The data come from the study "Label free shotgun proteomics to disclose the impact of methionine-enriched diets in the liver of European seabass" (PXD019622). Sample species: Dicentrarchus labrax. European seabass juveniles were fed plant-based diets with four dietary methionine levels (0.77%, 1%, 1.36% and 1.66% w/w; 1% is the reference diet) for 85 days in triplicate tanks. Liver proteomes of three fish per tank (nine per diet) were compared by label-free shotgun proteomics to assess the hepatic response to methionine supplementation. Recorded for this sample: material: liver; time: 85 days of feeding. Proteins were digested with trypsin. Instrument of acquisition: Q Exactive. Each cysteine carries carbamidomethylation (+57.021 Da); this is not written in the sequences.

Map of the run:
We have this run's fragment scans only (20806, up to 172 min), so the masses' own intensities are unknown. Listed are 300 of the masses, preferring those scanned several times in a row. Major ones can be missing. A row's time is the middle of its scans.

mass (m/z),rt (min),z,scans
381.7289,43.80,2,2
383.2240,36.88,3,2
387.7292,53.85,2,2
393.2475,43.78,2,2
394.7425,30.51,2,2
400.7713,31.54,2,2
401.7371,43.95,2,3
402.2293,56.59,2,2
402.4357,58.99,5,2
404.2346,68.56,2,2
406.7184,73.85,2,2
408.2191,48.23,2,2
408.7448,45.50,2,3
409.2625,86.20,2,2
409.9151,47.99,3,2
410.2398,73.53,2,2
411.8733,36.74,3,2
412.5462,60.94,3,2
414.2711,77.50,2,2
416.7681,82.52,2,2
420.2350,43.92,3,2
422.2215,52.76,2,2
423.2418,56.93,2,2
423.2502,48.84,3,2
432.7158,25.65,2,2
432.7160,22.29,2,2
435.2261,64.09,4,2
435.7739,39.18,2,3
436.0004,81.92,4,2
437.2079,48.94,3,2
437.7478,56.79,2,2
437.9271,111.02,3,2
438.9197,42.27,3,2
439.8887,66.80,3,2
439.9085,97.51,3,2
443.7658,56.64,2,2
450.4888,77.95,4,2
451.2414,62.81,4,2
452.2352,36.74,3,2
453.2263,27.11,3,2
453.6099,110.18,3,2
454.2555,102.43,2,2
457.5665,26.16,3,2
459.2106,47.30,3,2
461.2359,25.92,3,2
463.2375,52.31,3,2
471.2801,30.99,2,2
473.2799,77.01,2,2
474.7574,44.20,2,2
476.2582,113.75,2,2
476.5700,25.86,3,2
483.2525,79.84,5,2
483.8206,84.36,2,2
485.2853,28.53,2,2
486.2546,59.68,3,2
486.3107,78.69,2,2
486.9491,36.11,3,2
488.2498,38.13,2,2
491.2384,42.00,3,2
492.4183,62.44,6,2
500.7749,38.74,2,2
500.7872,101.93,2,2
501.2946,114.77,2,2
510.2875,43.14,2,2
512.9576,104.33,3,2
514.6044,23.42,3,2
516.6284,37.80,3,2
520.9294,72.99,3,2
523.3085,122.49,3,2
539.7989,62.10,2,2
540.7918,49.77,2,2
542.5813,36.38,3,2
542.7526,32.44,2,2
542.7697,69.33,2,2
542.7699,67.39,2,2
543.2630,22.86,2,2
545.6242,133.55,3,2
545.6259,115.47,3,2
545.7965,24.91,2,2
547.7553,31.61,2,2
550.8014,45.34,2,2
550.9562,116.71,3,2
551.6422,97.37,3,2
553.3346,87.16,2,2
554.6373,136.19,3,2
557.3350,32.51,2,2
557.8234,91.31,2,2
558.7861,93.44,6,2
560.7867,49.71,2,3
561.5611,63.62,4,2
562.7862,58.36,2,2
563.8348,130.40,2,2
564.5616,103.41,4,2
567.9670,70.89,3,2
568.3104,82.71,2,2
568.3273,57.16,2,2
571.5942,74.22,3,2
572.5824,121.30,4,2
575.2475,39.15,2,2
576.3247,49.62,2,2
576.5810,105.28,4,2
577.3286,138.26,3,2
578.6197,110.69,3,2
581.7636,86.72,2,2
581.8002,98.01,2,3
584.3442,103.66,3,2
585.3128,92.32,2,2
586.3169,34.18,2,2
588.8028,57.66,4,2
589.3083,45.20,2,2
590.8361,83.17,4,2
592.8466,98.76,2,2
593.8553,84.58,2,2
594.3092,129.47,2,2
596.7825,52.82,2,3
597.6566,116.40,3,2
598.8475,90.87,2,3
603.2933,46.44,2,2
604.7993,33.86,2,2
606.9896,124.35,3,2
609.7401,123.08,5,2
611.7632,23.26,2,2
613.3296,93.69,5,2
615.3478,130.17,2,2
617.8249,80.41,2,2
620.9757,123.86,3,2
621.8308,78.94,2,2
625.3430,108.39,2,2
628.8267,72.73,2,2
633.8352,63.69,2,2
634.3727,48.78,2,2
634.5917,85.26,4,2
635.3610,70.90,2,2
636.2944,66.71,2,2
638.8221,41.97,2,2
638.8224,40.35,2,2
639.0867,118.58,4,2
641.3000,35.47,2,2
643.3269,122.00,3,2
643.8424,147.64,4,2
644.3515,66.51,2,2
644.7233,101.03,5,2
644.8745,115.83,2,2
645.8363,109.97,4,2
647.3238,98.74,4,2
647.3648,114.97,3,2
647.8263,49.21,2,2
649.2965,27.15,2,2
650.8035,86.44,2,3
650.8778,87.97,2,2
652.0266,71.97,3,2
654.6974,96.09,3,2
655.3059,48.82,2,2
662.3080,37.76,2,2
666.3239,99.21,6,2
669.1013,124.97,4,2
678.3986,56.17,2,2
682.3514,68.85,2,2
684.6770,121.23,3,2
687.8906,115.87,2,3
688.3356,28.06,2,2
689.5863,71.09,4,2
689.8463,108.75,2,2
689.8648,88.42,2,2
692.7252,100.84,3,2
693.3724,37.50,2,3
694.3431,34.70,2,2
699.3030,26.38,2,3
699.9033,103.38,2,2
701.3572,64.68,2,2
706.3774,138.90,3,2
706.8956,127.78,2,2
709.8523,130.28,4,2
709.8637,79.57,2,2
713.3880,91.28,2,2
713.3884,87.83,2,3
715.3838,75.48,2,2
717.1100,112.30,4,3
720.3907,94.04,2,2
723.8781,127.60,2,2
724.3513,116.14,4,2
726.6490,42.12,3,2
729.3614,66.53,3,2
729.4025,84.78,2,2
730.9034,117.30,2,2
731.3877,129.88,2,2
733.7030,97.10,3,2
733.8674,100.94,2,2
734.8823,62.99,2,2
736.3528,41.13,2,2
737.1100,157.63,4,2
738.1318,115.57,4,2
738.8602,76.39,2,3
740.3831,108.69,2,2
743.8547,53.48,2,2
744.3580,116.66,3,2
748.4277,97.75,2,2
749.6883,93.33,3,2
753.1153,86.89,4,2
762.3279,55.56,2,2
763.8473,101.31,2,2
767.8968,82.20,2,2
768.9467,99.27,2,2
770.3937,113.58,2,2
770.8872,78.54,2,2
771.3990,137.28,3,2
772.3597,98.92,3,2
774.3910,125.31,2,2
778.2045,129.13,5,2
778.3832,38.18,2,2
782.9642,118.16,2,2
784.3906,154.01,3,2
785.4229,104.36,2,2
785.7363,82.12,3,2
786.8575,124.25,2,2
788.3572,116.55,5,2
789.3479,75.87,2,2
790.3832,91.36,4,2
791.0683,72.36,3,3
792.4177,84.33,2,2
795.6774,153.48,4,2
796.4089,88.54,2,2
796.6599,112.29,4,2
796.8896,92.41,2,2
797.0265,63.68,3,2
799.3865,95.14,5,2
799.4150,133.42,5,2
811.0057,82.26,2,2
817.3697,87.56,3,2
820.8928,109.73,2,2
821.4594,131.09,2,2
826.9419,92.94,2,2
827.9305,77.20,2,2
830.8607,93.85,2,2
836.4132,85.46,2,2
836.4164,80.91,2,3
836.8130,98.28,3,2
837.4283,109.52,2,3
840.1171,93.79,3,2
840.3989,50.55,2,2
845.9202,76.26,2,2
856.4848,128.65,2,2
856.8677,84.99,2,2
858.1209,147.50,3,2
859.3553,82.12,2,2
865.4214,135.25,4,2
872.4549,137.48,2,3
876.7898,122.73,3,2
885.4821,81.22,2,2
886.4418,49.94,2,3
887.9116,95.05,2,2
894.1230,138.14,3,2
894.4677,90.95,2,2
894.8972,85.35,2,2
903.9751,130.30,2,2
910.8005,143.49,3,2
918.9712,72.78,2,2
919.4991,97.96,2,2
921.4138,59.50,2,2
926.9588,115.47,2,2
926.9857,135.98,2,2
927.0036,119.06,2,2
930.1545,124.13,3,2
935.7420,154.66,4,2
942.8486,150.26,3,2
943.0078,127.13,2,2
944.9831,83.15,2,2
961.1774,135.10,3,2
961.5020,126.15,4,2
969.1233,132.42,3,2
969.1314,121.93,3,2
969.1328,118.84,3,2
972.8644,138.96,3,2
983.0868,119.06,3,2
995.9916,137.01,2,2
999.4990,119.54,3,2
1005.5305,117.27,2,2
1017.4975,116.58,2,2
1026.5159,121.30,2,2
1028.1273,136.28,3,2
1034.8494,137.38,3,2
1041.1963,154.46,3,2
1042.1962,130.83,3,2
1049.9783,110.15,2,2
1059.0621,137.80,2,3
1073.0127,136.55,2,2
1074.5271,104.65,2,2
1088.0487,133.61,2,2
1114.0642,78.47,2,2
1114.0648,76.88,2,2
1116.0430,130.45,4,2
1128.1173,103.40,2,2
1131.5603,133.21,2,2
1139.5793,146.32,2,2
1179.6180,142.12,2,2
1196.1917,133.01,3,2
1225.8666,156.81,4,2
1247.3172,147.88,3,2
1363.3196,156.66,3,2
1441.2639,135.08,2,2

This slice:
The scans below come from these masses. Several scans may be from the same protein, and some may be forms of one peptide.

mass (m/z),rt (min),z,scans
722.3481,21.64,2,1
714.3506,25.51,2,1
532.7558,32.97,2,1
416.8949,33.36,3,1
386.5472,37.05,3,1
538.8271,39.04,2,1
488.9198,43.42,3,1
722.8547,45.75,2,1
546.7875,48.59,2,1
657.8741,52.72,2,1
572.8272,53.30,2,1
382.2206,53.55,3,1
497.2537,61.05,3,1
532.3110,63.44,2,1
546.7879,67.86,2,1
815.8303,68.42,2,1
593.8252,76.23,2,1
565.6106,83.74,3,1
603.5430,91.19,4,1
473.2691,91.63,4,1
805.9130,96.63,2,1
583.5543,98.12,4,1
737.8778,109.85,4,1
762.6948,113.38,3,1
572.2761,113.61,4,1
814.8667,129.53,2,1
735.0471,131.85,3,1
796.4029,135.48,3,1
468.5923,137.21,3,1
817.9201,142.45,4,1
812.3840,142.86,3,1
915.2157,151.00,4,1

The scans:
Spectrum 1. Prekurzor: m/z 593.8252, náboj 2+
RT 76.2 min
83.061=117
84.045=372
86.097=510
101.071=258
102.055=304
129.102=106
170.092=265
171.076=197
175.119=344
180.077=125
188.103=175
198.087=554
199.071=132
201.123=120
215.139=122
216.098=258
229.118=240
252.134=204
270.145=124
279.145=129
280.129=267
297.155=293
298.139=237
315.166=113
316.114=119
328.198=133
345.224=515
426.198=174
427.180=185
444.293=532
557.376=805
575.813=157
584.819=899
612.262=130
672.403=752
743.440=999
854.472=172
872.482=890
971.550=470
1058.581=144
Annotated peaks:
175.119: y1 +R
345.224: y3 +GL
444.293: y4 +V
557.376: y5 +I
672.403: y6 +D
743.440: y7 +A
872.482: y8 +E
971.550: y9 +V
1058.581: y10 +S
216.098: b2 +QS
315.166: b3 +V
328.198: y3-NH3
854.472: y8-H2O
198.087: b2-H2O
199.071: b2-NH3
297.155: b3-H2O
298.139: b3-NH3
426.198: b4-H2O
427.180: b4-NH3
612.262: b6-H2O
101.071: a1
188.103: a2
584.819: p-H2O 2+
201.123: int VE-CO
229.118: int VE
316.114: int EAD
84.045: Imm-E-H2O
86.097: Imm-L/I
102.055: Imm-E
Candidate: QSVEADIVGLR
Estimated confidence: secure, 99%
Source protein: Keratin 18a, tandem duplicate 1 (LOC127377292, A0A8P4KAR8) (or a close relative)

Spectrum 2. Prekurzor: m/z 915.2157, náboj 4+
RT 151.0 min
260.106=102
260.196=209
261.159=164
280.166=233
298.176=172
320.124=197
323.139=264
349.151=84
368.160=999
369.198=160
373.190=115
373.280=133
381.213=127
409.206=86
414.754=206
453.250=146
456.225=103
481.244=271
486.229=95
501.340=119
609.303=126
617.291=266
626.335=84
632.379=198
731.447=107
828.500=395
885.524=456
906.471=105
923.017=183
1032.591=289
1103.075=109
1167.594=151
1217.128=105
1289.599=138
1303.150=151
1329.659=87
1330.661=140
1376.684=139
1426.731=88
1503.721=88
Annotated peaks:
260.196: y2 +LK
373.280: y3 +I
501.340: y4 +Q
632.379: y5 +M
731.447: y6 +V
828.500: y7 +P
414.754: y7 2+
885.524: y8 +G
1032.591: y9 +F
923.017: y16 2+
1103.075: y19 2+ +DNM
1167.594: y20 2+ +E
1217.128: y21 2+ +V
1303.150: y23 2+ +GD
1376.684: y24 2+ +F
368.160: b3 +GYF
481.244: b4 +I
609.303: b5 +Q
906.471: b8 +PTV
453.250: a4
260.106: int MQ
261.159: int FI
280.166: int PTV-H2O
298.176: int PTV
320.124: int FGD
373.190: int MQI
456.225: int PVMQ
486.229: int AREE
617.291: int PTVFGD
Candidate: GYFIQPTVFGDVEDNMTIAREEIFGPVMQILK
Estimated confidence: secure, 99%
Source protein: aldehyde dehydrogenase (NAD(+)) (LOC127367446, A0A8C4I7D7)

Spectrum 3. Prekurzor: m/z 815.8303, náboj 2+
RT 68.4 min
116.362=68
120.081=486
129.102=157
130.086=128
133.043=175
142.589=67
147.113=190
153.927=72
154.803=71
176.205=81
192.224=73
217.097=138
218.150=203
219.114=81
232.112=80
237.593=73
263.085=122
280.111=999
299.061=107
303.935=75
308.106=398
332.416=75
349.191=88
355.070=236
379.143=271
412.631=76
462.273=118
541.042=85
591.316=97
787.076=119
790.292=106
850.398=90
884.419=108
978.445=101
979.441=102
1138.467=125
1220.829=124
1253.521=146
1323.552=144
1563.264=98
Annotated peaks:
147.113: y1 +K
218.150: y2 +A
349.191: y3 +M
462.273: y4 +L
591.316: y5 +E
978.445: y8 +EEE
1138.467: y9 +C
1323.552: y11 +AN
308.106: b2 +CF
379.143: b3 +A
129.102: y1-H2O
130.086: y1-NH3
133.043: a1
280.111: a2
219.114: int FA
120.081: Imm-F
979.441: y8 isotope
Candidate: CFANCEEEELMAK
Estimated confidence: secure, 99%
Source protein: Retinol dehydrogenase 14b (rdh14b, A0A8C4IAB2)

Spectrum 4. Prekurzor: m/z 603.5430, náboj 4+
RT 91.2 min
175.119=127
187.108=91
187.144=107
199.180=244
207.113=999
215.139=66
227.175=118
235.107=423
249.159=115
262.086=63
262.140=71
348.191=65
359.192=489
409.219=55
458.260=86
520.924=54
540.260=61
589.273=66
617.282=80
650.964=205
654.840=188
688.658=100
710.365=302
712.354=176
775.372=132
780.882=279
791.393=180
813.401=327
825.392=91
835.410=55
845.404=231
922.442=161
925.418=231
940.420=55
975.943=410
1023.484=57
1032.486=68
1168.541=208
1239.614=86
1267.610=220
Annotated peaks:
175.119: y1 +R
409.219: y3 +YA
540.260: y4 +M
710.365: y6 +GL
825.392: y7 +D
940.420: y8 +D
654.840: y11 2+ +VLR
712.354: y12 2+ +D
780.882: y13 2+ +H
520.924: y13 3+
845.404: y14 2+ +E
925.418: y15 2+ +C
617.282: y15 3+
975.943: y16 2+ +T
650.964: y16 3+
1032.486: y17 2+ +L
688.658: y17 3+
235.107: b2 +AY
348.191: b3 +I
1023.484: y17-H2O 2+
207.113: a2
187.144: int LT-CO
199.180: int IL-CO
215.139: int LT
227.175: int IL
262.086: int TC
Candidate: AYILTCEHDVLRDDGLMYAR
Estimated confidence: secure, 99%
Source protein: Tumor necrosis factor ligand superfamily member 10 (A0A8C4H9Z6)

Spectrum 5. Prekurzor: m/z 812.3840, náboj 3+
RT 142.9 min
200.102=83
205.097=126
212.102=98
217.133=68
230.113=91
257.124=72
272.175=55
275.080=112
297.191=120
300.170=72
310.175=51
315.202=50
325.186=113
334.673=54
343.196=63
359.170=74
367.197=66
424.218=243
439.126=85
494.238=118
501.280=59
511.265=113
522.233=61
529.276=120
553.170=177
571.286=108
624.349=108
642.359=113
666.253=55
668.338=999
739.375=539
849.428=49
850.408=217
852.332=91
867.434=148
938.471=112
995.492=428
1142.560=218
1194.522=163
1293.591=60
Annotated peaks:
310.175: y2 +YK
367.197: y3 +G
424.218: y4 +G
571.286: y5 +F
668.338: y6 +P
334.673: y6 2+
739.375: y7 +A
867.434: y8 +Q
938.471: y9 +A
995.492: y10 +G
1142.560: y11 +F
230.113: b3 +AGT
343.196: b4 +I
529.276: b5 +W
642.359: b6 +I
1194.522: b10
1293.591: b11 +V
850.408: y8-NH3
212.102: b3-H2O
325.186: b4-H2O
511.265: b5-H2O
624.349: b6-H2O
315.202: a4
501.280: a5
200.102: int AQ
205.097: int FG
257.124: int GAQ
272.175: int IW-CO
275.080: int NC
300.170: int IW
359.170: int PFGG
439.126: int CYD
522.233: int PFGGY
553.170: int NCYD
Candidate: AGTIWINCYDVFGAQAPFGGYK
Estimated confidence: secure, 99%
Source protein: aldehyde dehydrogenase (NAD(+)) (LOC127367446, A0A8C4I7D7)

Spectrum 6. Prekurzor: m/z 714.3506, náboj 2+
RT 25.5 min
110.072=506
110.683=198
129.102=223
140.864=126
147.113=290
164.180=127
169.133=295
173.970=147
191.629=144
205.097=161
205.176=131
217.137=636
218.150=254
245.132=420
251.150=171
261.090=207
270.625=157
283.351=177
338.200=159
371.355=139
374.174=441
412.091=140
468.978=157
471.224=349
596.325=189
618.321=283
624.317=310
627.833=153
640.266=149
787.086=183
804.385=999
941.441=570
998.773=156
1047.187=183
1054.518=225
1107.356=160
Annotated peaks:
147.113: y1 +K
218.150: y2 +A
618.321: y8
804.385: y10 +GE
941.441: y11 +H
471.224: y11 2+
1054.518: y12 +L
245.132: b2 +LM
374.174: b3 +E
624.317: b5 +LH
129.102: y1-H2O
217.137: a2
596.325: a5
251.150: int LH
261.090: int ME
110.072: Imm-H
Candidate: LMELHGEGGAGSAAK
Estimated confidence: secure, 99%
Source protein: Small ribosomal subunit protein eS1 (RPS3A, A0A8C4I3I6)

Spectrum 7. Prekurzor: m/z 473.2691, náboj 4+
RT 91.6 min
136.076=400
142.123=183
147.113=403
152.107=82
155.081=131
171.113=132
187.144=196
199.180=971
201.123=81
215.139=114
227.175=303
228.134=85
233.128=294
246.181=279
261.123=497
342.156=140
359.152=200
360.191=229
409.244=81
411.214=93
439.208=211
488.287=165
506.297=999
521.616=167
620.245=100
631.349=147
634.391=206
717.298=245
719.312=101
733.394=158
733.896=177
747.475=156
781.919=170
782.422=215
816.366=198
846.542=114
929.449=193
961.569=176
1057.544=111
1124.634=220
Annotated peaks:
147.113: y1 +K
246.181: y2 +V
409.244: y3 +Y
506.297: y4 +P
634.391: y5 +K
747.475: y6 +L
846.542: y7 +V
961.569: y8 +D
1124.634: y9 +Y
631.349: y10 2+ +H
733.394: y12 2+ +GF
781.919: y13 2+ +P
521.616: y13 3+
227.175: b2 +LL
488.287: y4-H2O
199.180: a2
155.081: int PG
187.144: int LT-CO
215.139: int LT
233.128: int PY-CO
261.123: int PY
342.156: int GFH
360.191: int PYV
439.208: int PGFH
717.298: int PGFHYD
136.076: Imm-Y
733.896: y12 2+ isotope
782.422: y13 2+ isotope
Candidate: LLTPGFHYDVLKPYVK
Estimated confidence: secure, 99%
Source protein: aromatase (A0A8C4FB56)

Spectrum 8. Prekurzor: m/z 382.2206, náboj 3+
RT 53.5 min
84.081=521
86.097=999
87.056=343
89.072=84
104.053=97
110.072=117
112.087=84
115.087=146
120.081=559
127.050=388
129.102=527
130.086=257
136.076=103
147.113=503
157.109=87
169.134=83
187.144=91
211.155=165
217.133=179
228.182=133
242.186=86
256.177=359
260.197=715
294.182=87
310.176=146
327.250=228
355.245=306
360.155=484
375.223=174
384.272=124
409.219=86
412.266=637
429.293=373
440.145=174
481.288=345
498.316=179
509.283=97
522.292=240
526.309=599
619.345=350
Annotated peaks:
147.113: y1 +K
260.197: y2 +L
375.223: y3 +D
522.292: y4 +F
619.345: y5 +P
310.176: y5 2+
256.177: b2 +RV
355.245: b3 +V
412.266: b4 +G
526.309: b5 +N
129.102: y1-H2O
130.086: y1-NH3
242.186: y2-H2O
120.081: b2-NH3 2+
509.283: b5-NH3
228.182: a2
327.250: a3
384.272: a4
498.316: a5
360.155: int PFD
84.081: Imm-K-NH3
86.097: Imm-L/I
87.056: Imm-N
112.087: Imm-R-NH3
Candidate: RVVGNPFDLK
Estimated confidence: secure, 99%
Source protein: aldehyde dehydrogenase (NAD(+)) (LOC127367446, A0A8C4I7D7)

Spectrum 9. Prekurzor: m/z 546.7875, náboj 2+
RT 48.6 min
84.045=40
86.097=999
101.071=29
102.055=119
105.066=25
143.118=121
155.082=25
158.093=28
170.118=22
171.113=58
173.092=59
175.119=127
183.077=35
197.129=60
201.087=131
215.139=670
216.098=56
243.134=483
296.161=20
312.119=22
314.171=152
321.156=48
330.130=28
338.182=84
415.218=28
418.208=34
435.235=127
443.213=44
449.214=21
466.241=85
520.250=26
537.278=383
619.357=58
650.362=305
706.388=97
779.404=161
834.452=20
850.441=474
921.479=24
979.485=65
Annotated peaks:
175.119: y1 +R
338.182: y2 +Y
466.241: y3 +Q
537.278: y4 +A
650.362: y5 +I
779.404: y6 +E
850.441: y7 +A
979.485: y8 +E
243.134: b2 +LE
314.171: b3 +A
443.213: b4 +E
158.093: y1-NH3
321.156: y2-NH3
449.214: y3-NH3
520.250: y4-NH3
296.161: b3-H2O
215.139: a2
415.218: a4
173.092: int EA-CO
183.077: int EA-H2O
201.087: int EA
312.119: int EAE-H2O
330.130: int EAE
84.045: Imm-E-H2O
86.097: Imm-L/I
101.071: Imm-Q
102.055: Imm-E
Candidate: LEAEIAQYR
Estimated confidence: secure, 99%
Source protein: Keratin 18a, tandem duplicate 1 (LOC127377292, A0A8P4KAR8) (or a close relative)

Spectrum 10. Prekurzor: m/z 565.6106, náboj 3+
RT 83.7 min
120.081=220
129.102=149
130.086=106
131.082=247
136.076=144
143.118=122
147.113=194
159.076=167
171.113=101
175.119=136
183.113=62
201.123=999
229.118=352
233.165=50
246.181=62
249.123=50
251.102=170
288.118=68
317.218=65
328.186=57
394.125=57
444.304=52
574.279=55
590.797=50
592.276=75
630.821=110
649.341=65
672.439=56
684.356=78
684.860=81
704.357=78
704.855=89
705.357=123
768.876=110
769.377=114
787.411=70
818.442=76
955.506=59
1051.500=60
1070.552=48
Annotated peaks:
175.119: y1 +R
444.304: y3 +RI
574.279: y9 2+
630.821: y10 2+ +L
704.357: y11 2+ +F
768.876: y12 2+ +E
159.076: b2 +SA
288.118: b3 +E
131.082: a2
120.081: Imm-F
704.855: y11 2+ isotope
705.357: y11 2+ 2nd isotope
769.377: y12 2+ isotope
Candidate: SAEFLQAMEEDRIR
Estimated confidence: probable, 90%
Source protein: RING-type domain-containing protein (lrsam1, A0A8C4F0Z5)

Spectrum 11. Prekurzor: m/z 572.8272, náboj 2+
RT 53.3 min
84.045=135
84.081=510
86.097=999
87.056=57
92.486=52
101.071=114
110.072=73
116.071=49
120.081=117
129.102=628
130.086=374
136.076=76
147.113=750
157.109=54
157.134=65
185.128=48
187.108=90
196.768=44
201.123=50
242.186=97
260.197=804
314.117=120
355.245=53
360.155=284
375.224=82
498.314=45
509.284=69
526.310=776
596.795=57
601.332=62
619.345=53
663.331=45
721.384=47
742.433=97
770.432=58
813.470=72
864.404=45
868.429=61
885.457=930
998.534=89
Same neutral mass as scan 8, in a different charge state and at about the same time. Recurring here: that scan's b3, b5, y1, y2, y3 and y5.
Annotated peaks:
147.113: y1 +K
260.197: y2 +L
375.224: y3 +D
619.345: y5 +PF
355.245: b3 +RVV
526.310: b5 +GN
770.432: b7 +PF
885.457: b8 +D
998.534: b9 +L
129.102: y1-H2O
130.086: y1-NH3
242.186: y2-H2O
601.332: y5-H2O
509.284: b5-NH3
868.429: b8-NH3
498.314: a5
742.433: a7
360.155: int PFD
84.081: Imm-K-NH3
86.097: Imm-L/I
87.056: Imm-N
120.081: Imm-F
Candidate: RVVGNPFDLK
Estimated confidence: secure, 99%
Source protein: aldehyde dehydrogenase (NAD(+)) (LOC127367446, A0A8C4I7D7)

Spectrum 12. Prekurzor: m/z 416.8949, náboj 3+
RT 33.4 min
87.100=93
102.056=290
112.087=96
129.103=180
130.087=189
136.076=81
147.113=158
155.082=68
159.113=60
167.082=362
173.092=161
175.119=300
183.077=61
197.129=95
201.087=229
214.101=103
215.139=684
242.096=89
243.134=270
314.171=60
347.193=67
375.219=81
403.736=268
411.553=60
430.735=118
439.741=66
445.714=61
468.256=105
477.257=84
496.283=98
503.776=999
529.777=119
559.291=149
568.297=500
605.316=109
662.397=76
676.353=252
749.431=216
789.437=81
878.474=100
Compared with scan 9, this peptide measures about 156.10 Da heavier. Recurring here: that scan's b2, b3 and y1.
Annotated peaks:
175.119: y1 +R
347.193: y5 2+
403.736: y6 2+ +I
468.256: y7 2+ +E
503.776: y8 2+ +A
568.297: y9 2+ +E
243.134: b2 +LE
314.171: b3 +A
477.257: y3-NH3
605.316: y4-NH3
676.353: y5-NH3
789.437: y6-NH3
559.291: y9-H2O 2+
215.139: a2
173.092: int EA-CO
183.077: int EA-H2O
201.087: int EA
102.056: Imm-E
112.087: Imm-R-NH3
136.076: Imm-Y
Candidate: LEAEIAQYRR
Estimated confidence: secure, 99%
Source protein: Keratin 18a, tandem duplicate 1 (LOC127377292, A0A8P4KAR8) (or a close relative)

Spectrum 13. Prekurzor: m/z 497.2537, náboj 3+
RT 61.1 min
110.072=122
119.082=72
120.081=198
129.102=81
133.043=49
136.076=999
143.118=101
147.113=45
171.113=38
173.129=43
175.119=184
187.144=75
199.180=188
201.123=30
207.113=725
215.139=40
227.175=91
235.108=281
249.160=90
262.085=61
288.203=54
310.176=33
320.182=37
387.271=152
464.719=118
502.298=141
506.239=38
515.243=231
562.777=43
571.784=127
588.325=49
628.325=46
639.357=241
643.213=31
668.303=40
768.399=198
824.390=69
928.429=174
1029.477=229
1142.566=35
Against scan 4, the neutral mass is about 921.40 Da lighter. Shared peaks include that scan's b2 and y1. Moved by the same mass, divided by the ion's charge: that scan's y13 2+ to 320.182 (y5 2+ here), y15 2+ to 464.719 (y7 2+ here), y16 2+ to 515.243 (y8 2+ here), y17 2+ to 571.784 (y9 2+ here).
Annotated peaks:
175.119: y1 +R
288.203: y2 +L
387.271: y3 +V
502.298: y4 +D
639.357: y5 +H
320.182: y5 2+
768.399: y6 +E
928.429: y7 +C
464.719: y7 2+
1029.477: y8 +T
515.243: y8 2+
1142.566: y9 +L
571.784: y9 2+
628.325: y10 2+ +I
235.108: b2 +AY
506.239: y8-H2O 2+
562.777: y9-H2O 2+
207.113: a2
187.144: int LT-CO
199.180: int IL-CO
215.139: int LT
227.175: int IL
262.085: int TC
110.072: Imm-H
133.043: Imm-C(cam)
136.076: Imm-Y
Candidate: AYILTCEHDVLR
Estimated confidence: secure, 99%
Source protein: Tumor necrosis factor ligand superfamily member 10 (A0A8C4H9Z6)

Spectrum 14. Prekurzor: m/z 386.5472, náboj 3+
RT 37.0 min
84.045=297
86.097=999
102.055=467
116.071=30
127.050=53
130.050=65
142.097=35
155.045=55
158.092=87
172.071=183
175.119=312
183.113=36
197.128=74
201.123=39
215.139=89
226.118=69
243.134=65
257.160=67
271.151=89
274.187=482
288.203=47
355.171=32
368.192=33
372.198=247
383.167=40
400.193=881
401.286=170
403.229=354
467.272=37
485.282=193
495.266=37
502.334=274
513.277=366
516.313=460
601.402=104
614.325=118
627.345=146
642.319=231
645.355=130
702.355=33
Annotated peaks:
175.119: y1 +R
274.187: y2 +V
403.229: y3 +E
516.313: y4 +L
645.355: y5 +E
271.151: b3 +RGG
400.193: b4 +E
513.277: b5 +L
642.319: b6 +E
158.092: y1-NH3
257.160: y2-NH3
627.345: y5-H2O
383.167: b4-NH3
495.266: b5-H2O
372.198: a4
485.282: a5
614.325: a6
215.139: int EL-CO
243.134: int EL
84.045: Imm-E-H2O
86.097: Imm-L/I
102.055: Imm-E
Candidate: RGGELELEVR
Estimated confidence: secure, 99%
Source protein: Phenazine biosynthesis like protein domain containing (LOC127351116, A0A8P4KPN2)

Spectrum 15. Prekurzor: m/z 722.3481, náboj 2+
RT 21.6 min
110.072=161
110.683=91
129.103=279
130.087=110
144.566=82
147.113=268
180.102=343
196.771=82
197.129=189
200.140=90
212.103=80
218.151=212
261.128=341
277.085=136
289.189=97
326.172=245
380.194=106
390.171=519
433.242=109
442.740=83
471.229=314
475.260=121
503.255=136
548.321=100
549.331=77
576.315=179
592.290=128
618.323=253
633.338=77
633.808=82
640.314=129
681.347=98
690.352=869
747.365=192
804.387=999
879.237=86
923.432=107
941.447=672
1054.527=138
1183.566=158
Compared with scan 6, the neutral mass is about 16.00 Da heavier. Recurring here: scan 6's y1, y2, y8, y10, y11, y11 2+ and y12. Shifted by that mass: scan 6's b2 to 261.128, b3 to 390.171, b5 to 640.314.
Annotated peaks:
147.113: y1 +K
218.151: y2 +A
289.189: y3 +A
433.242: y5 +GS
618.323: y8 +GGA
747.365: y9 +E
804.387: y10 +G
941.447: y11 +H
471.229: y11 2+
1054.527: y12 +L
1183.566: y13 +E
592.290: y13 2+
261.128: b2 +LM[+15.9949]
390.171: b3 +E
503.255: b4 +L
640.314: b5 +H
129.103: y1-H2O
130.087: y1-NH3
200.140: y2-H2O
923.432: y11-H2O
197.129: b2-CH4SO
326.172: b3-CH4SO
576.315: b5-CH4SO
633.338: b6-CH4SO
475.260: a4
690.352: p-CH4SO 2+
277.085: int M[+15.9949]E
380.194: int ELH
110.072: Imm-H
Candidate: LM[+15.9949]ELHGEGGAGSAAK
Estimated confidence: secure, 99%
Source protein: Small ribosomal subunit protein eS1 (RPS3A, A0A8C4I3I6)

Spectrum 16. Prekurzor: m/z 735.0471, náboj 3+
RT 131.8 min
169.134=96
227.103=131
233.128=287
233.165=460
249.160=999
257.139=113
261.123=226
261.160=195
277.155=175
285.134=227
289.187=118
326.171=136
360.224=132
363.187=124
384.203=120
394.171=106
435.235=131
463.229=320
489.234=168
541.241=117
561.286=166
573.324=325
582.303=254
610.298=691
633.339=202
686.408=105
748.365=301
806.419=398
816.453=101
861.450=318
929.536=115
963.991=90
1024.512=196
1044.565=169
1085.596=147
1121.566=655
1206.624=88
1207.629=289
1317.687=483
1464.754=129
Annotated peaks:
289.187: y3 +AAK
360.224: y4 +A
633.339: y6 +CL
748.365: y7 +D
861.450: y8 +L
1024.512: y9 +Y
1121.566: y10 +P
561.286: y10 2+
1317.687: y12 +PV
1464.754: y13 +F
963.991: y17 2+
277.155: b2 +LY
249.160: a2
227.103: int PE
233.128: int YP-CO
257.139: int HF-CO
261.123: int YP
285.134: int HF
326.171: int PEV
384.203: int VHF
463.229: int PEVH
489.234: int YPEV
610.298: int PEVHF
Candidate: LYPEVHFPVPYLDCLAAAK
Estimated confidence: secure, 99%
Source protein: Tumor necrosis factor ligand superfamily member 10 (A0A8C4H9Z6)
Probable co-eluting peptide: FLYDLELPITDK (2+), giving b2 261.160, y3 363.187, y5 573.324, y6 686.408, y10 1206.624

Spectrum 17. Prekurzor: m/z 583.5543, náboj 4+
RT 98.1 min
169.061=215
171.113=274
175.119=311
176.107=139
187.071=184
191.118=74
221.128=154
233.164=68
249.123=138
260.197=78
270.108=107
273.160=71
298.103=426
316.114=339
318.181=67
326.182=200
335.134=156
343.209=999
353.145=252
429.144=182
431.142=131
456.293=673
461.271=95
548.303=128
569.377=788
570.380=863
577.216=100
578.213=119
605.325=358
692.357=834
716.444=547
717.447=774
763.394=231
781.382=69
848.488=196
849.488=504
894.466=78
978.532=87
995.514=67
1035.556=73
Annotated peaks:
260.197: y2 +LK
461.271: y4 +SN
548.303: y5 +S
605.325: y6 +G
692.357: y7 +S
763.394: y8 +A
171.113: b2 +VA
318.181: b3 +F
Candidate: VAFTGSTEVGHLIQQASGSSNLK
Estimated confidence: probable, 90%
Source protein: aldehyde dehydrogenase (NAD(+)) (LOC127367446, A0A8C4I7D7)

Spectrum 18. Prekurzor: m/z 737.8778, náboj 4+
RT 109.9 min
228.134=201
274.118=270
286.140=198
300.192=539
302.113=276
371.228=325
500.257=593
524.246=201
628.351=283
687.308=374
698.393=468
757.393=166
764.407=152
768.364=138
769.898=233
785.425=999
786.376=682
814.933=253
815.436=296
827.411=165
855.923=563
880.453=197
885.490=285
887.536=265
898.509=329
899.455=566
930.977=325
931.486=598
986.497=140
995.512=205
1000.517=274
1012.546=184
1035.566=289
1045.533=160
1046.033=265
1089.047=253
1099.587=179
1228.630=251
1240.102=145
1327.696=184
Annotated peaks:
500.257: y4
628.351: y5 +K
757.393: y6 +E
885.490: y7 +K
1000.517: y8 +D
1099.587: y9 +V
1228.630: y10 +E
1327.696: y11 +V
764.407: y13 2+ +SL
814.933: y14 2+ +T
880.453: y15 2+ +M
930.977: y16 2+ +T
1045.533: y18 2+ +TQ
1089.047: y19 2+ +S
300.192: b3 +SIV
371.228: b4 +A
986.497: y17-NH3 2+
286.140: int AVD
815.436: y14 2+ isotope
931.486: y16 2+ isotope
1046.033: y18 2+ isotope
Candidate: SIVAVDWSTQTMTSLVEVDKEKPNNR selected as M+1
Estimated confidence: secure, 99%
Source protein: Regucalcin (rgn, A0A8P4GAU6)

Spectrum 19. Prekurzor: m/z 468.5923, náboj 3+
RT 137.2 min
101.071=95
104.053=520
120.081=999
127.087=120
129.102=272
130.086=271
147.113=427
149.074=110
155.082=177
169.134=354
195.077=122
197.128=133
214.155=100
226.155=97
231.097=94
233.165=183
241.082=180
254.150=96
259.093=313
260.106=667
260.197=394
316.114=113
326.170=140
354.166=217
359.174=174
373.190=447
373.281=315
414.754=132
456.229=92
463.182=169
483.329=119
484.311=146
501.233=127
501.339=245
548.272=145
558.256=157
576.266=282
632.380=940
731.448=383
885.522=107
Against scan 2, this peptide measures about 2254.08 Da lighter. Shared peaks include scan 2's y2, y3, y4, y5, y6, y7 2+ and y8.
Annotated peaks:
147.113: y1 +K
260.197: y2 +L
373.281: y3 +I
501.339: y4 +Q
632.380: y5 +M
731.448: y6 +V
414.754: y7 2+ +P
885.522: y8 +G
259.093: b2 +EE
576.266: b5 +IFG
129.102: y1-H2O
130.086: y1-NH3
483.329: y4-H2O
484.311: y4-NH3
241.082: b2-H2O
354.166: b3-H2O
501.233: b4-H2O
558.256: b5-H2O
231.097: a2
548.272: a5
127.087: int GP-CO
155.082: int GP
169.134: int PV-CO
197.128: int PV
254.150: int GPV
260.106: int MQ
359.174: int VMQ
373.190: int MQI
456.229: int PVMQ
101.071: Imm-Q
104.053: Imm-M
120.081: Imm-F
Candidate: EEIFGPVMQILK
Estimated confidence: secure, 99%
Source protein: aldehyde dehydrogenase (NAD(+)) (LOC127367446, A0A8C4I7D7)

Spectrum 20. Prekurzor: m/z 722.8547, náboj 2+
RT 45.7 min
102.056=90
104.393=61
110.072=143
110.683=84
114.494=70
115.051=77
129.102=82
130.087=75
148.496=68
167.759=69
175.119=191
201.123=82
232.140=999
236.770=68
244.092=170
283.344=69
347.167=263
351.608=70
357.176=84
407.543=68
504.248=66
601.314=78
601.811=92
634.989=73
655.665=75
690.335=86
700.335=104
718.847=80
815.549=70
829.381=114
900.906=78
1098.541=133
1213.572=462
Annotated peaks:
175.119: y1 +R
232.140: y2 +G
347.167: y3 +D
601.314: y10 2+
115.051: b2 +GG
244.092: b3 +E
357.176: b4 +L
1098.541: b10
1213.572: b11 +D
700.335: y6-NH3
829.381: y7-NH3
102.056: Imm-E
601.811: y10 2+ isotope
Candidate: GGELELEVRDDGR
Estimated confidence: secure, 99%
Source protein: Phenazine biosynthesis like protein domain containing (LOC127351116, A0A8P4KPN2)

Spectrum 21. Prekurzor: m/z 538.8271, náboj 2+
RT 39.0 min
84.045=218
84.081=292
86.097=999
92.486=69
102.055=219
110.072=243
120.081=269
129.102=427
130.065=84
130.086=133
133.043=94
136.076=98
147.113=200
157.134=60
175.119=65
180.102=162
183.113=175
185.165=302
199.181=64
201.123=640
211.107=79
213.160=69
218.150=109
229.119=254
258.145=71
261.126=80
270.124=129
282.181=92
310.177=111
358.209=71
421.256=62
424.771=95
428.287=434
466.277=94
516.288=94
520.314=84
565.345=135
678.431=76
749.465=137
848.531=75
Annotated peaks:
147.113: y1 +K
218.150: y2 +A
428.287: y4 +PL
565.345: y5 +H
678.431: y6 +L
749.465: y7 +A
848.531: y8 +V
424.771: y8 2+
229.119: b2 +EV
129.102: y1-H2O
130.086: y1-NH3
211.107: b2-H2O
310.177: b3-H2O
102.055: a1
201.123: a2
282.181: int PLA
421.256: int VALH
84.045: Imm-E-H2O
84.081: Imm-K-NH3
86.097: Imm-L/I
110.072: Imm-H
Candidate: EVVALHPLAK
Estimated confidence: secure, 99%
Source protein: Abhydrolase domain-containing protein 12 (A0A8C4NZ91)

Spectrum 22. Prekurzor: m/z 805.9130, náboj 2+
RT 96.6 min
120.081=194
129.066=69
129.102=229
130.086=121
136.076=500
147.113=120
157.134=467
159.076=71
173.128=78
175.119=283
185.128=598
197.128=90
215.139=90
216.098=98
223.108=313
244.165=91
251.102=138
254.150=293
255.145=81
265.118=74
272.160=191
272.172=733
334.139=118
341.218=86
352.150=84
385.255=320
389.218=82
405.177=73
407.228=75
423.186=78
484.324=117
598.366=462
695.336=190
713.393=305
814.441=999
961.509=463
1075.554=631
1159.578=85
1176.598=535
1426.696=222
Annotated peaks:
175.119: y1 +R
272.172: y2 +P
385.255: y3 +L
484.324: y4 +V
598.366: y5 +N
713.393: y6 +N[+0.9840]
814.441: y7 +T
961.509: y8 +F
1075.554: y9 +N
1176.598: y10 +T
1426.696: y12 +SY
185.128: b2 +IA
272.160: b3 +S
255.145: y2-NH3
1159.578: y10-NH3
254.150: b3-H2O
157.134: a2
244.165: a3
159.076: int AS
216.098: int TN
223.108: int SY-CO
251.102: int SY
265.118: int YT
334.139: int SYT-H2O
352.150: int SYT
423.186: int ASYT
120.081: Imm-F
136.076: Imm-Y
Candidate: IASYTNFTN[+0.9840]NVLPR
Estimated confidence: probable, 95%
Source protein: 1,4-alpha-glucan branching enzyme (gbe1b, A0A8C4IFB1)

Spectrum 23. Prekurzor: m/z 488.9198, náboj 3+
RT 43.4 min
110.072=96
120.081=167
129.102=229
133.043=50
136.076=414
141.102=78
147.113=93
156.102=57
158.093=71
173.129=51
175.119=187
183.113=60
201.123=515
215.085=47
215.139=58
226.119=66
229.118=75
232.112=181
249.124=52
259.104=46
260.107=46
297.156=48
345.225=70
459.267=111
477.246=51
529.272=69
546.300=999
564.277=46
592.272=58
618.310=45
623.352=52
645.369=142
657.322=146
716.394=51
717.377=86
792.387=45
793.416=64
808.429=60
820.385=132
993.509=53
Annotated peaks:
175.119: y1 +R
345.225: y3 +GL
459.267: y4 +N
546.300: y5 +S
645.369: y6 +V
808.429: y7 +Y
993.509: y9 +AN
229.118: b2 +DI
657.322: b6
820.385: b7 +Y
158.093: y1-NH3
529.272: y5-NH3
201.123: a2
792.387: a7
259.104: int SNG
477.246: int KANY
136.076: Imm-Y
Candidate: DIDKANYVSNGLR
Estimated confidence: secure, 99%
Source protein: aldehyde dehydrogenase (NAD(+)) (LOC127367446, A0A8C4I7D7)

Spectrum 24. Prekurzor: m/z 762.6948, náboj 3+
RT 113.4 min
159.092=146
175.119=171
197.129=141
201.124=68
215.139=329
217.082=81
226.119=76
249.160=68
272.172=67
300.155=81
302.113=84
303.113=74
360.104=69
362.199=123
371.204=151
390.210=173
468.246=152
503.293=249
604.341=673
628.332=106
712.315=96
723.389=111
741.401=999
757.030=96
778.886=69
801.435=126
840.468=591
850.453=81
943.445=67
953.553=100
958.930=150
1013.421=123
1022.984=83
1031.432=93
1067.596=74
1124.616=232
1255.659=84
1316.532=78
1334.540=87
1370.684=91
Annotated peaks:
175.119: y1 +R
390.210: y3 +TN
503.293: y4 +L
604.341: y5 +T
741.401: y6 +H
371.204: y6 2+
840.468: y7 +V
953.553: y8 +I
1067.596: y9 +N
1124.616: y10 +G
1255.659: y11 +M
628.332: y11 2+
1370.684: y12 +D
778.886: y13 2+ +W
1031.432: b8
723.389: y6-H2O
362.199: y6-H2O 2+
468.246: b4-H2O
712.315: b6-H2O
1013.421: b8-H2O
215.139: a2
757.030: p-NH3 3+
302.113: int DW
303.113: int MGN
360.104: int DED
159.092: Imm-W
Candidate: ELKDEDWDMGNIVHTLTNR
Estimated confidence: probable, 90%
Source protein: 1,4-alpha-glucan branching enzyme (gbe1b, A0A8C4IFB1)

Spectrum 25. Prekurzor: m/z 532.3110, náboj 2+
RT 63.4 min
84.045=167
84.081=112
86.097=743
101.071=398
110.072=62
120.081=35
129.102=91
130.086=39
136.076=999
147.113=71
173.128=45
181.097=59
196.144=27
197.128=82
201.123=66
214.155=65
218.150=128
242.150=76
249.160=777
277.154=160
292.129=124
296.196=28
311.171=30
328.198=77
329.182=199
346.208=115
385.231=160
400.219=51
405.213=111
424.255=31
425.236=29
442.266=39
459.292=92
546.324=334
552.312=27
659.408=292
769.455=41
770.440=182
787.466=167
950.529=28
Annotated peaks:
147.113: y1 +K
218.150: y2 +A
346.208: y3 +Q
459.292: y4 +L
546.324: y5 +S
659.408: y6 +I
787.466: y7 +Q
950.529: y8 +Y
277.154: b2 +LY
405.213: b3 +Q
129.102: y1-H2O
130.086: y1-NH3
201.123: y2-NH3
328.198: y3-H2O
329.182: y3-NH3
442.266: y4-NH3
769.455: y7-H2O
770.440: y7-NH3
385.231: y7-H2O 2+
249.160: a2
214.155: int QI-CO
242.150: int QI
292.129: int YQ
400.219: int SLQA
84.045: Imm-Q-NH3
84.081: Imm-K-NH3
86.097: Imm-L/I
101.071: Imm-Q
136.076: Imm-Y
Candidate: LYQISLQAK
Estimated confidence: secure, 99%
Source protein: Abhydrolase domain-containing protein 12 (A0A8C4NZ91)

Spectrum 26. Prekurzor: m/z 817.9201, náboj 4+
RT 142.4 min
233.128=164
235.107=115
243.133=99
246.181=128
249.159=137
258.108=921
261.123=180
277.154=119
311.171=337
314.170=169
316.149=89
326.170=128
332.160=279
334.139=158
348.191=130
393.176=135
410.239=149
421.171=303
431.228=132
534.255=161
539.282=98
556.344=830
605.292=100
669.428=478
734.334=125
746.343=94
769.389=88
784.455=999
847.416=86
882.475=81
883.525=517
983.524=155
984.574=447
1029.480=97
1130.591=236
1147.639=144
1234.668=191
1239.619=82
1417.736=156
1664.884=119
Annotated peaks:
246.181: y2 +VK
556.344: y5 +PNV
669.428: y6 +L
784.455: y7 +D
883.525: y8 +V
984.574: y9 +T
1147.639: y10 +Y
1234.668: y11 +S
1664.884: y15
258.108: b3 +DAA
421.171: b4 +Y
534.255: b5 +L
605.292: b6 +A
734.334: b7 +E
847.416: b8 +L
393.176: a4
233.128: int PY-CO
235.107: int AY
243.133: int EL
249.159: int YL-CO
261.123: int PY
277.154: int YL
311.171: int PNV
314.170: int LAE
316.149: int TVD
326.170: int DLP
332.160: int PYA
348.191: int AYL
410.239: int PNVV
431.228: int PYAV
Candidate: DAAYLAELETLDNGKPYAVSYTVDLPNVVK
Estimated confidence: secure, 99%
Source protein: aldehyde dehydrogenase (NAD(+)) (LOC127367446, A0A8C4I7D7)

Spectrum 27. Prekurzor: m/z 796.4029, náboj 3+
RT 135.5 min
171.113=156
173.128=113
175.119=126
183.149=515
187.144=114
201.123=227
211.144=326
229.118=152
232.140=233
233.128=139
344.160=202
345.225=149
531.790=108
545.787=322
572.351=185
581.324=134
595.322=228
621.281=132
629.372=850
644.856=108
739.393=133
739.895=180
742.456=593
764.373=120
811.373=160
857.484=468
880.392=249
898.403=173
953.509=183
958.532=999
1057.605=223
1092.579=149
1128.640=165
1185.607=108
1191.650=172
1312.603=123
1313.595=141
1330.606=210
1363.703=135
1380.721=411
Annotated peaks:
175.119: y1 +R
232.140: y2 +G
345.225: y3 +L
572.351: y5 +NL
629.372: y6 +G
742.456: y7 +L
857.484: y8 +D
958.532: y9 +T
1057.605: y10 +V
1128.640: y11 +A
811.373: b8
898.403: b9 +S
1330.606: b13
880.392: b9-H2O
621.281: b12-H2O 2+
1312.603: b13-H2O
171.113: int AV
173.128: int VT-CO
201.123: int VT
229.118: int DL
Candidate: EGGFSPHVSPYTAVTDLGNLLGR
Estimated confidence: secure, 99%
Source protein: Arginine-hydroxylase NDUFAF5, mitochondrial (A0A8P4GRW8)

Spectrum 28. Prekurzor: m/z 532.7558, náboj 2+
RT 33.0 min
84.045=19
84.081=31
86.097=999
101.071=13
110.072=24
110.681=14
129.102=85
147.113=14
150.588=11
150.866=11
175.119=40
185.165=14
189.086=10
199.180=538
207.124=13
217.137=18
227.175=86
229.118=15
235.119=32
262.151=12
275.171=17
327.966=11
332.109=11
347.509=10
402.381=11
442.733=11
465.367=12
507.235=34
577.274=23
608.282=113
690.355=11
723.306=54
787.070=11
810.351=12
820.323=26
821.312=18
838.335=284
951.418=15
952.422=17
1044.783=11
Annotated peaks:
175.119: y1 +R
262.151: y2 +S
507.235: y4 +NM
608.282: y5 +T
723.306: y6 +D
838.335: y7 +D
951.418: y8 +I
227.175: b2 +LI
820.323: y7-H2O
821.312: y7-NH3
199.180: a2
229.118: int ID
332.109: int DDT
86.097: Imm-L/I
952.422: y8 isotope
Candidate: LIDDTNMSR
Estimated confidence: secure, 99%
Source protein: Keratin 18a, tandem duplicate 1 (LOC127377292, A0A8P4KAR8) (or a close relative)

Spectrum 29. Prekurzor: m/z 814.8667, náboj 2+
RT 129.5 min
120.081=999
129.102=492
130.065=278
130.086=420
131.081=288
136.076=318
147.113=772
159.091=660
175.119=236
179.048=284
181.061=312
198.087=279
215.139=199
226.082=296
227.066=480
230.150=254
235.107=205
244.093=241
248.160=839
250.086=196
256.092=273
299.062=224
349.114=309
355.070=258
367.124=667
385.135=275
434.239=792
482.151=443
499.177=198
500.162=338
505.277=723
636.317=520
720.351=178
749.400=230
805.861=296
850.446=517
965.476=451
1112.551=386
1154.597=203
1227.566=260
Annotated peaks:
147.113: y1 +K
248.160: y2 +T
434.239: y3 +W
505.277: y4 +A
636.317: y5 +M
749.400: y6 +L
850.446: y7 +T
965.476: y8 +D
1112.551: y9 +F
1227.566: y10 +D
244.093: b2 +QD
129.102: y1-H2O
130.086: y1-NH3
230.150: y2-H2O
226.082: b2-H2O
227.066: b2-NH3
385.135: b4-NH3
499.177: b5-H2O
500.162: b5-NH3
805.861: p-H2O 2+
215.139: int TL
120.081: Imm-F
159.091: Imm-W
Candidate: QDGTDFDTLMAWTK
Estimated confidence: secure, 99%
Source protein: aromatase (A0A8C4FB56)

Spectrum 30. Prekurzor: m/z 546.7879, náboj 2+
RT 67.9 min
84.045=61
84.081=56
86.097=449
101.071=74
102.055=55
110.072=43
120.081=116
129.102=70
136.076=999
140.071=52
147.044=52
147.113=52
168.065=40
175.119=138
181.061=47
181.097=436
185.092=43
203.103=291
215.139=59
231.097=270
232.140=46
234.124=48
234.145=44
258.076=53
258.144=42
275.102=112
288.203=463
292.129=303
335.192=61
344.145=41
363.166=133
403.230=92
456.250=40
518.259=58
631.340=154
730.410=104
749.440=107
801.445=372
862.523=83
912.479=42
Annotated peaks:
175.119: y1 +R
288.203: y2 +L
403.230: y3 +D
518.259: y4 +D
631.340: y5 +L
730.410: y6 +V
801.445: y7 +A
292.129: b2 +YQ
363.166: b3 +A
912.479: y8-NH3
456.250: y8-H2O 2+
275.102: b2-NH3
344.145: int LDD
84.045: Imm-Q-NH3
86.097: Imm-L/I
101.071: Imm-Q
136.076: Imm-Y
Candidate: YQAVLDDLR
Estimated confidence: secure, 99%
Source protein: Keratin 18a, tandem duplicate 1 (LOC127377292, A0A8P4KAR8) (or a close relative)

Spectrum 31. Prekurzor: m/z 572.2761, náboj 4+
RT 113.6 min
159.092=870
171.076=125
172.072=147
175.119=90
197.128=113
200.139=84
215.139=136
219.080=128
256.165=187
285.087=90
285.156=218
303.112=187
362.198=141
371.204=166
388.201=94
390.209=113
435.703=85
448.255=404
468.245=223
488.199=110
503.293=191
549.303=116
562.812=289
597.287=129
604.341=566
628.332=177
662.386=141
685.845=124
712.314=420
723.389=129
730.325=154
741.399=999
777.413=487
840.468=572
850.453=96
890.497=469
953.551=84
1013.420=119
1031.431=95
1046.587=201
The same neutral mass as scan 24, at another charge and at about the same time. The peaks in common include scan 24's y3, y4, y5, y6, y6 2+, y7, y8 and y11 2+.
Annotated peaks:
175.119: y1 +R
390.209: y3 +TN
503.293: y4 +L
604.341: y5 +T
741.399: y6 +H
371.204: y6 2+
840.468: y7 +V
953.551: y8 +I
562.812: y10 2+ +GN
628.332: y11 2+ +M
685.845: y12 2+ +D
730.325: b6
1031.431: b8 +WD
723.389: y6-H2O
362.198: y6-H2O 2+
468.245: b4-H2O
597.287: b5-H2O
712.314: b6-H2O
1013.420: b8-H2O
215.139: a2
172.072: int GN
285.156: int GNI
303.112: int MGN
488.199: int KDED
159.092: Imm-W
Candidate: ELKDEDWDMGNIVHTLTNR
Estimated confidence: secure, 99%
Source protein: 1,4-alpha-glucan branching enzyme (gbe1b, A0A8C4IFB1)

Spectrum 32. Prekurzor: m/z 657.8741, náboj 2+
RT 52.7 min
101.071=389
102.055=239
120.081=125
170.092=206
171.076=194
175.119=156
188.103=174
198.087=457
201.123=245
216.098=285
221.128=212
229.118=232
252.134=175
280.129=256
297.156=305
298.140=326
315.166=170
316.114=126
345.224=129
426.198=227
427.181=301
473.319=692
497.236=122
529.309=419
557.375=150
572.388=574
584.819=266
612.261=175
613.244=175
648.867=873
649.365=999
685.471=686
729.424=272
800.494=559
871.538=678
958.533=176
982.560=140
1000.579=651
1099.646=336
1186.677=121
Compared with scan 1, this peptide measures about 128.10 Da heavier. Shared peaks include scan 1's b2 and b3. Shifted by that mass: scan 1's y3 to 473.319 (y4 here), y4 to 572.388 (y5 here), y5 to 685.471 (y6 here), y6 to 800.494 (y7 here), y7 to 871.538 (y8 here).
Annotated peaks:
473.319: y4
572.388: y5 +V
685.471: y6 +I
800.494: y7 +D
871.538: y8 +A
1000.579: y9 +E
1099.646: y10 +V
1186.677: y11 +S
216.098: b2 +QS
315.166: b3 +V
584.819: b11 2+
982.560: y9-H2O
198.087: b2-H2O
297.156: b3-H2O
298.140: b3-NH3
426.198: b4-H2O
427.181: b4-NH3
497.236: b5-H2O
612.261: b6-H2O
613.244: b6-NH3
101.071: a1
188.103: a2
648.867: p-H2O 2+
649.365: p-NH3 2+
201.123: int VE-CO
229.118: int VE
316.114: int EAD
102.055: Imm-E
Candidate: QSVEADIVGLRK
Estimated confidence: secure, 99%
Source protein: Keratin 18a, tandem duplicate 1 (LOC127377292, A0A8P4KAR8) (or a close relative)

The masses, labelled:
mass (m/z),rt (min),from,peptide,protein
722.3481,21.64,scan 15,LM[+15.9949]ELHGEGGAGSAAK,RPS3A
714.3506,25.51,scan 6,LMELHGEGGAGSAAK,RPS3A
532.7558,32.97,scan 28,LIDDTNMSR,"Keratin 18a, tandem duplicate 1 (A0A8P4KAR8) (or a close relative)"
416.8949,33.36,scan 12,LEAEIAQYRR,"Keratin 18a, tandem duplicate 1 (A0A8P4KAR8) (or a close relative)"
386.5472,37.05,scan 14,RGGELELEVR,Phenazine biosynthesis like protein domain containing (A0A8P4KPN2)
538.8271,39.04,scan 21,EVVALHPLAK,Abhydrolase domain-containing protein 12 (A0A8C4NZ91)
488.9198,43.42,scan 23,DIDKANYVSNGLR,aldehyde dehydrogenase (NAD(+)) (A0A8C4I7D7)
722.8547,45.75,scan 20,GGELELEVRDDGR,Phenazine biosynthesis like protein domain containing (A0A8P4KPN2)
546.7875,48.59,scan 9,LEAEIAQYR,"Keratin 18a, tandem duplicate 1 (A0A8P4KAR8) (or a close relative)"
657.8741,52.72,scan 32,QSVEADIVGLRK,"Keratin 18a, tandem duplicate 1 (A0A8P4KAR8) (or a close relative)"
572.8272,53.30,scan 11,RVVGNPFDLK,aldehyde dehydrogenase (NAD(+)) (A0A8C4I7D7)
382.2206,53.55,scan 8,RVVGNPFDLK,aldehyde dehydrogenase (NAD(+)) (A0A8C4I7D7)
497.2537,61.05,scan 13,AYILTCEHDVLR,Tumor necrosis factor ligand superfamily member 10 (A0A8C4H9Z6)
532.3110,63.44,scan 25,LYQISLQAK,Abhydrolase domain-containing protein 12 (A0A8C4NZ91)
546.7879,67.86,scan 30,YQAVLDDLR,"Keratin 18a, tandem duplicate 1 (A0A8P4KAR8) (or a close relative)"
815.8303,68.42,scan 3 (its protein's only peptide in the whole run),CFANCEEEELMAK,rdh14b (rests on one peptide)
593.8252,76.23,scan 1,QSVEADIVGLR,"Keratin 18a, tandem duplicate 1 (A0A8P4KAR8) (or a close relative)"
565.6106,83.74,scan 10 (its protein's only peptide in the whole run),SAEFLQAMEEDRIR,lrsam1 (rests on one peptide)
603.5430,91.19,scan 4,AYILTCEHDVLRDDGLMYAR,Tumor necrosis factor ligand superfamily member 10 (A0A8C4H9Z6)
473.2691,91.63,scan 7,LLTPGFHYDVLKPYVK,aromatase (A0A8C4FB56)
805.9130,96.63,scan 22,IASYTNFTN[+0.9840]NVLPR,gbe1b
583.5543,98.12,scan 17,VAFTGSTEVGHLIQQASGSSNLK,aldehyde dehydrogenase (NAD(+)) (A0A8C4I7D7)
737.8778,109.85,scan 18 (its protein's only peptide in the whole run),SIVAVDWSTQTMTSLVEVDKEKPNNR selected as M+1,rgn (rests on one peptide)
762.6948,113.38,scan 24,ELKDEDWDMGNIVHTLTNR,gbe1b
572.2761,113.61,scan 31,ELKDEDWDMGNIVHTLTNR,gbe1b
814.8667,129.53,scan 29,QDGTDFDTLMAWTK,aromatase (A0A8C4FB56)
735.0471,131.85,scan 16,LYPEVHFPVPYLDCLAAAK,Tumor necrosis factor ligand superfamily member 10 (A0A8C4H9Z6)
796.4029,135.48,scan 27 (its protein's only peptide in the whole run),EGGFSPHVSPYTAVTDLGNLLGR,"Arginine-hydroxylase NDUFAF5, mitochondrial (A0A8P4GRW8) (rests on one peptide)"
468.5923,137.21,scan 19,EEIFGPVMQILK,aldehyde dehydrogenase (NAD(+)) (A0A8C4I7D7)
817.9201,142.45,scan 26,DAAYLAELETLDNGKPYAVSYTVDLPNVVK,aldehyde dehydrogenase (NAD(+)) (A0A8C4I7D7)
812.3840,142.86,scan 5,AGTIWINCYDVFGAQAPFGGYK,aldehyde dehydrogenase (NAD(+)) (A0A8C4I7D7)
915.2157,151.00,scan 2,GYFIQPTVFGDVEDNMTIAREEIFGPVMQILK,aldehyde dehydrogenase (NAD(+)) (A0A8C4I7D7)

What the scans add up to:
- Scans 1, 9, 12, 28, 30 and 32: 6 peptides of Keratin 18a, tandem duplicate 1 (LOC127377292, A0A8P4KAR8). These scans cover residues 135-143, 182-202 and 379-388 of its 433 residues.
- Scans 2, 5, 8, 11, 17, 19, 23 and 26: 7 peptides of aldehyde dehydrogenase (NAD(+)) (LOC127367446, A0A8C4I7D7). These scans cover residues 152-181, 295-317, 383-392, 432-463 and 489-523 of its 554 residues.
- Scans 4, 13 and 16: 3 peptides of Tumor necrosis factor ligand superfamily member 10 (A0A8C4H9Z6). These scans cover residues 154-172 and 346-365 of its 738 residues.
- Scans 7 and 29: 2 peptides of aromatase (A0A8C4FB56). These scans cover residues 46-59 and 124-139 of its 492 residues.
- Scans 14 and 20: 2 peptides of Phenazine biosynthesis like protein domain containing (LOC127351116, A0A8P4KPN2). These scans cover residues 261-274 of its 291 residues.
- Scans 21 and 25: 2 peptides of Abhydrolase domain-containing protein 12 (A0A8C4NZ91). These scans cover residues 111-120 and 168-176 of its 212 residues.
- Scans 22, 24 and 31: 2 peptides of 1,4-alpha-glucan branching enzyme (gbe1b, A0A8C4IFB1). These scans cover residues 198-211 and 434-452 of its 689 residues.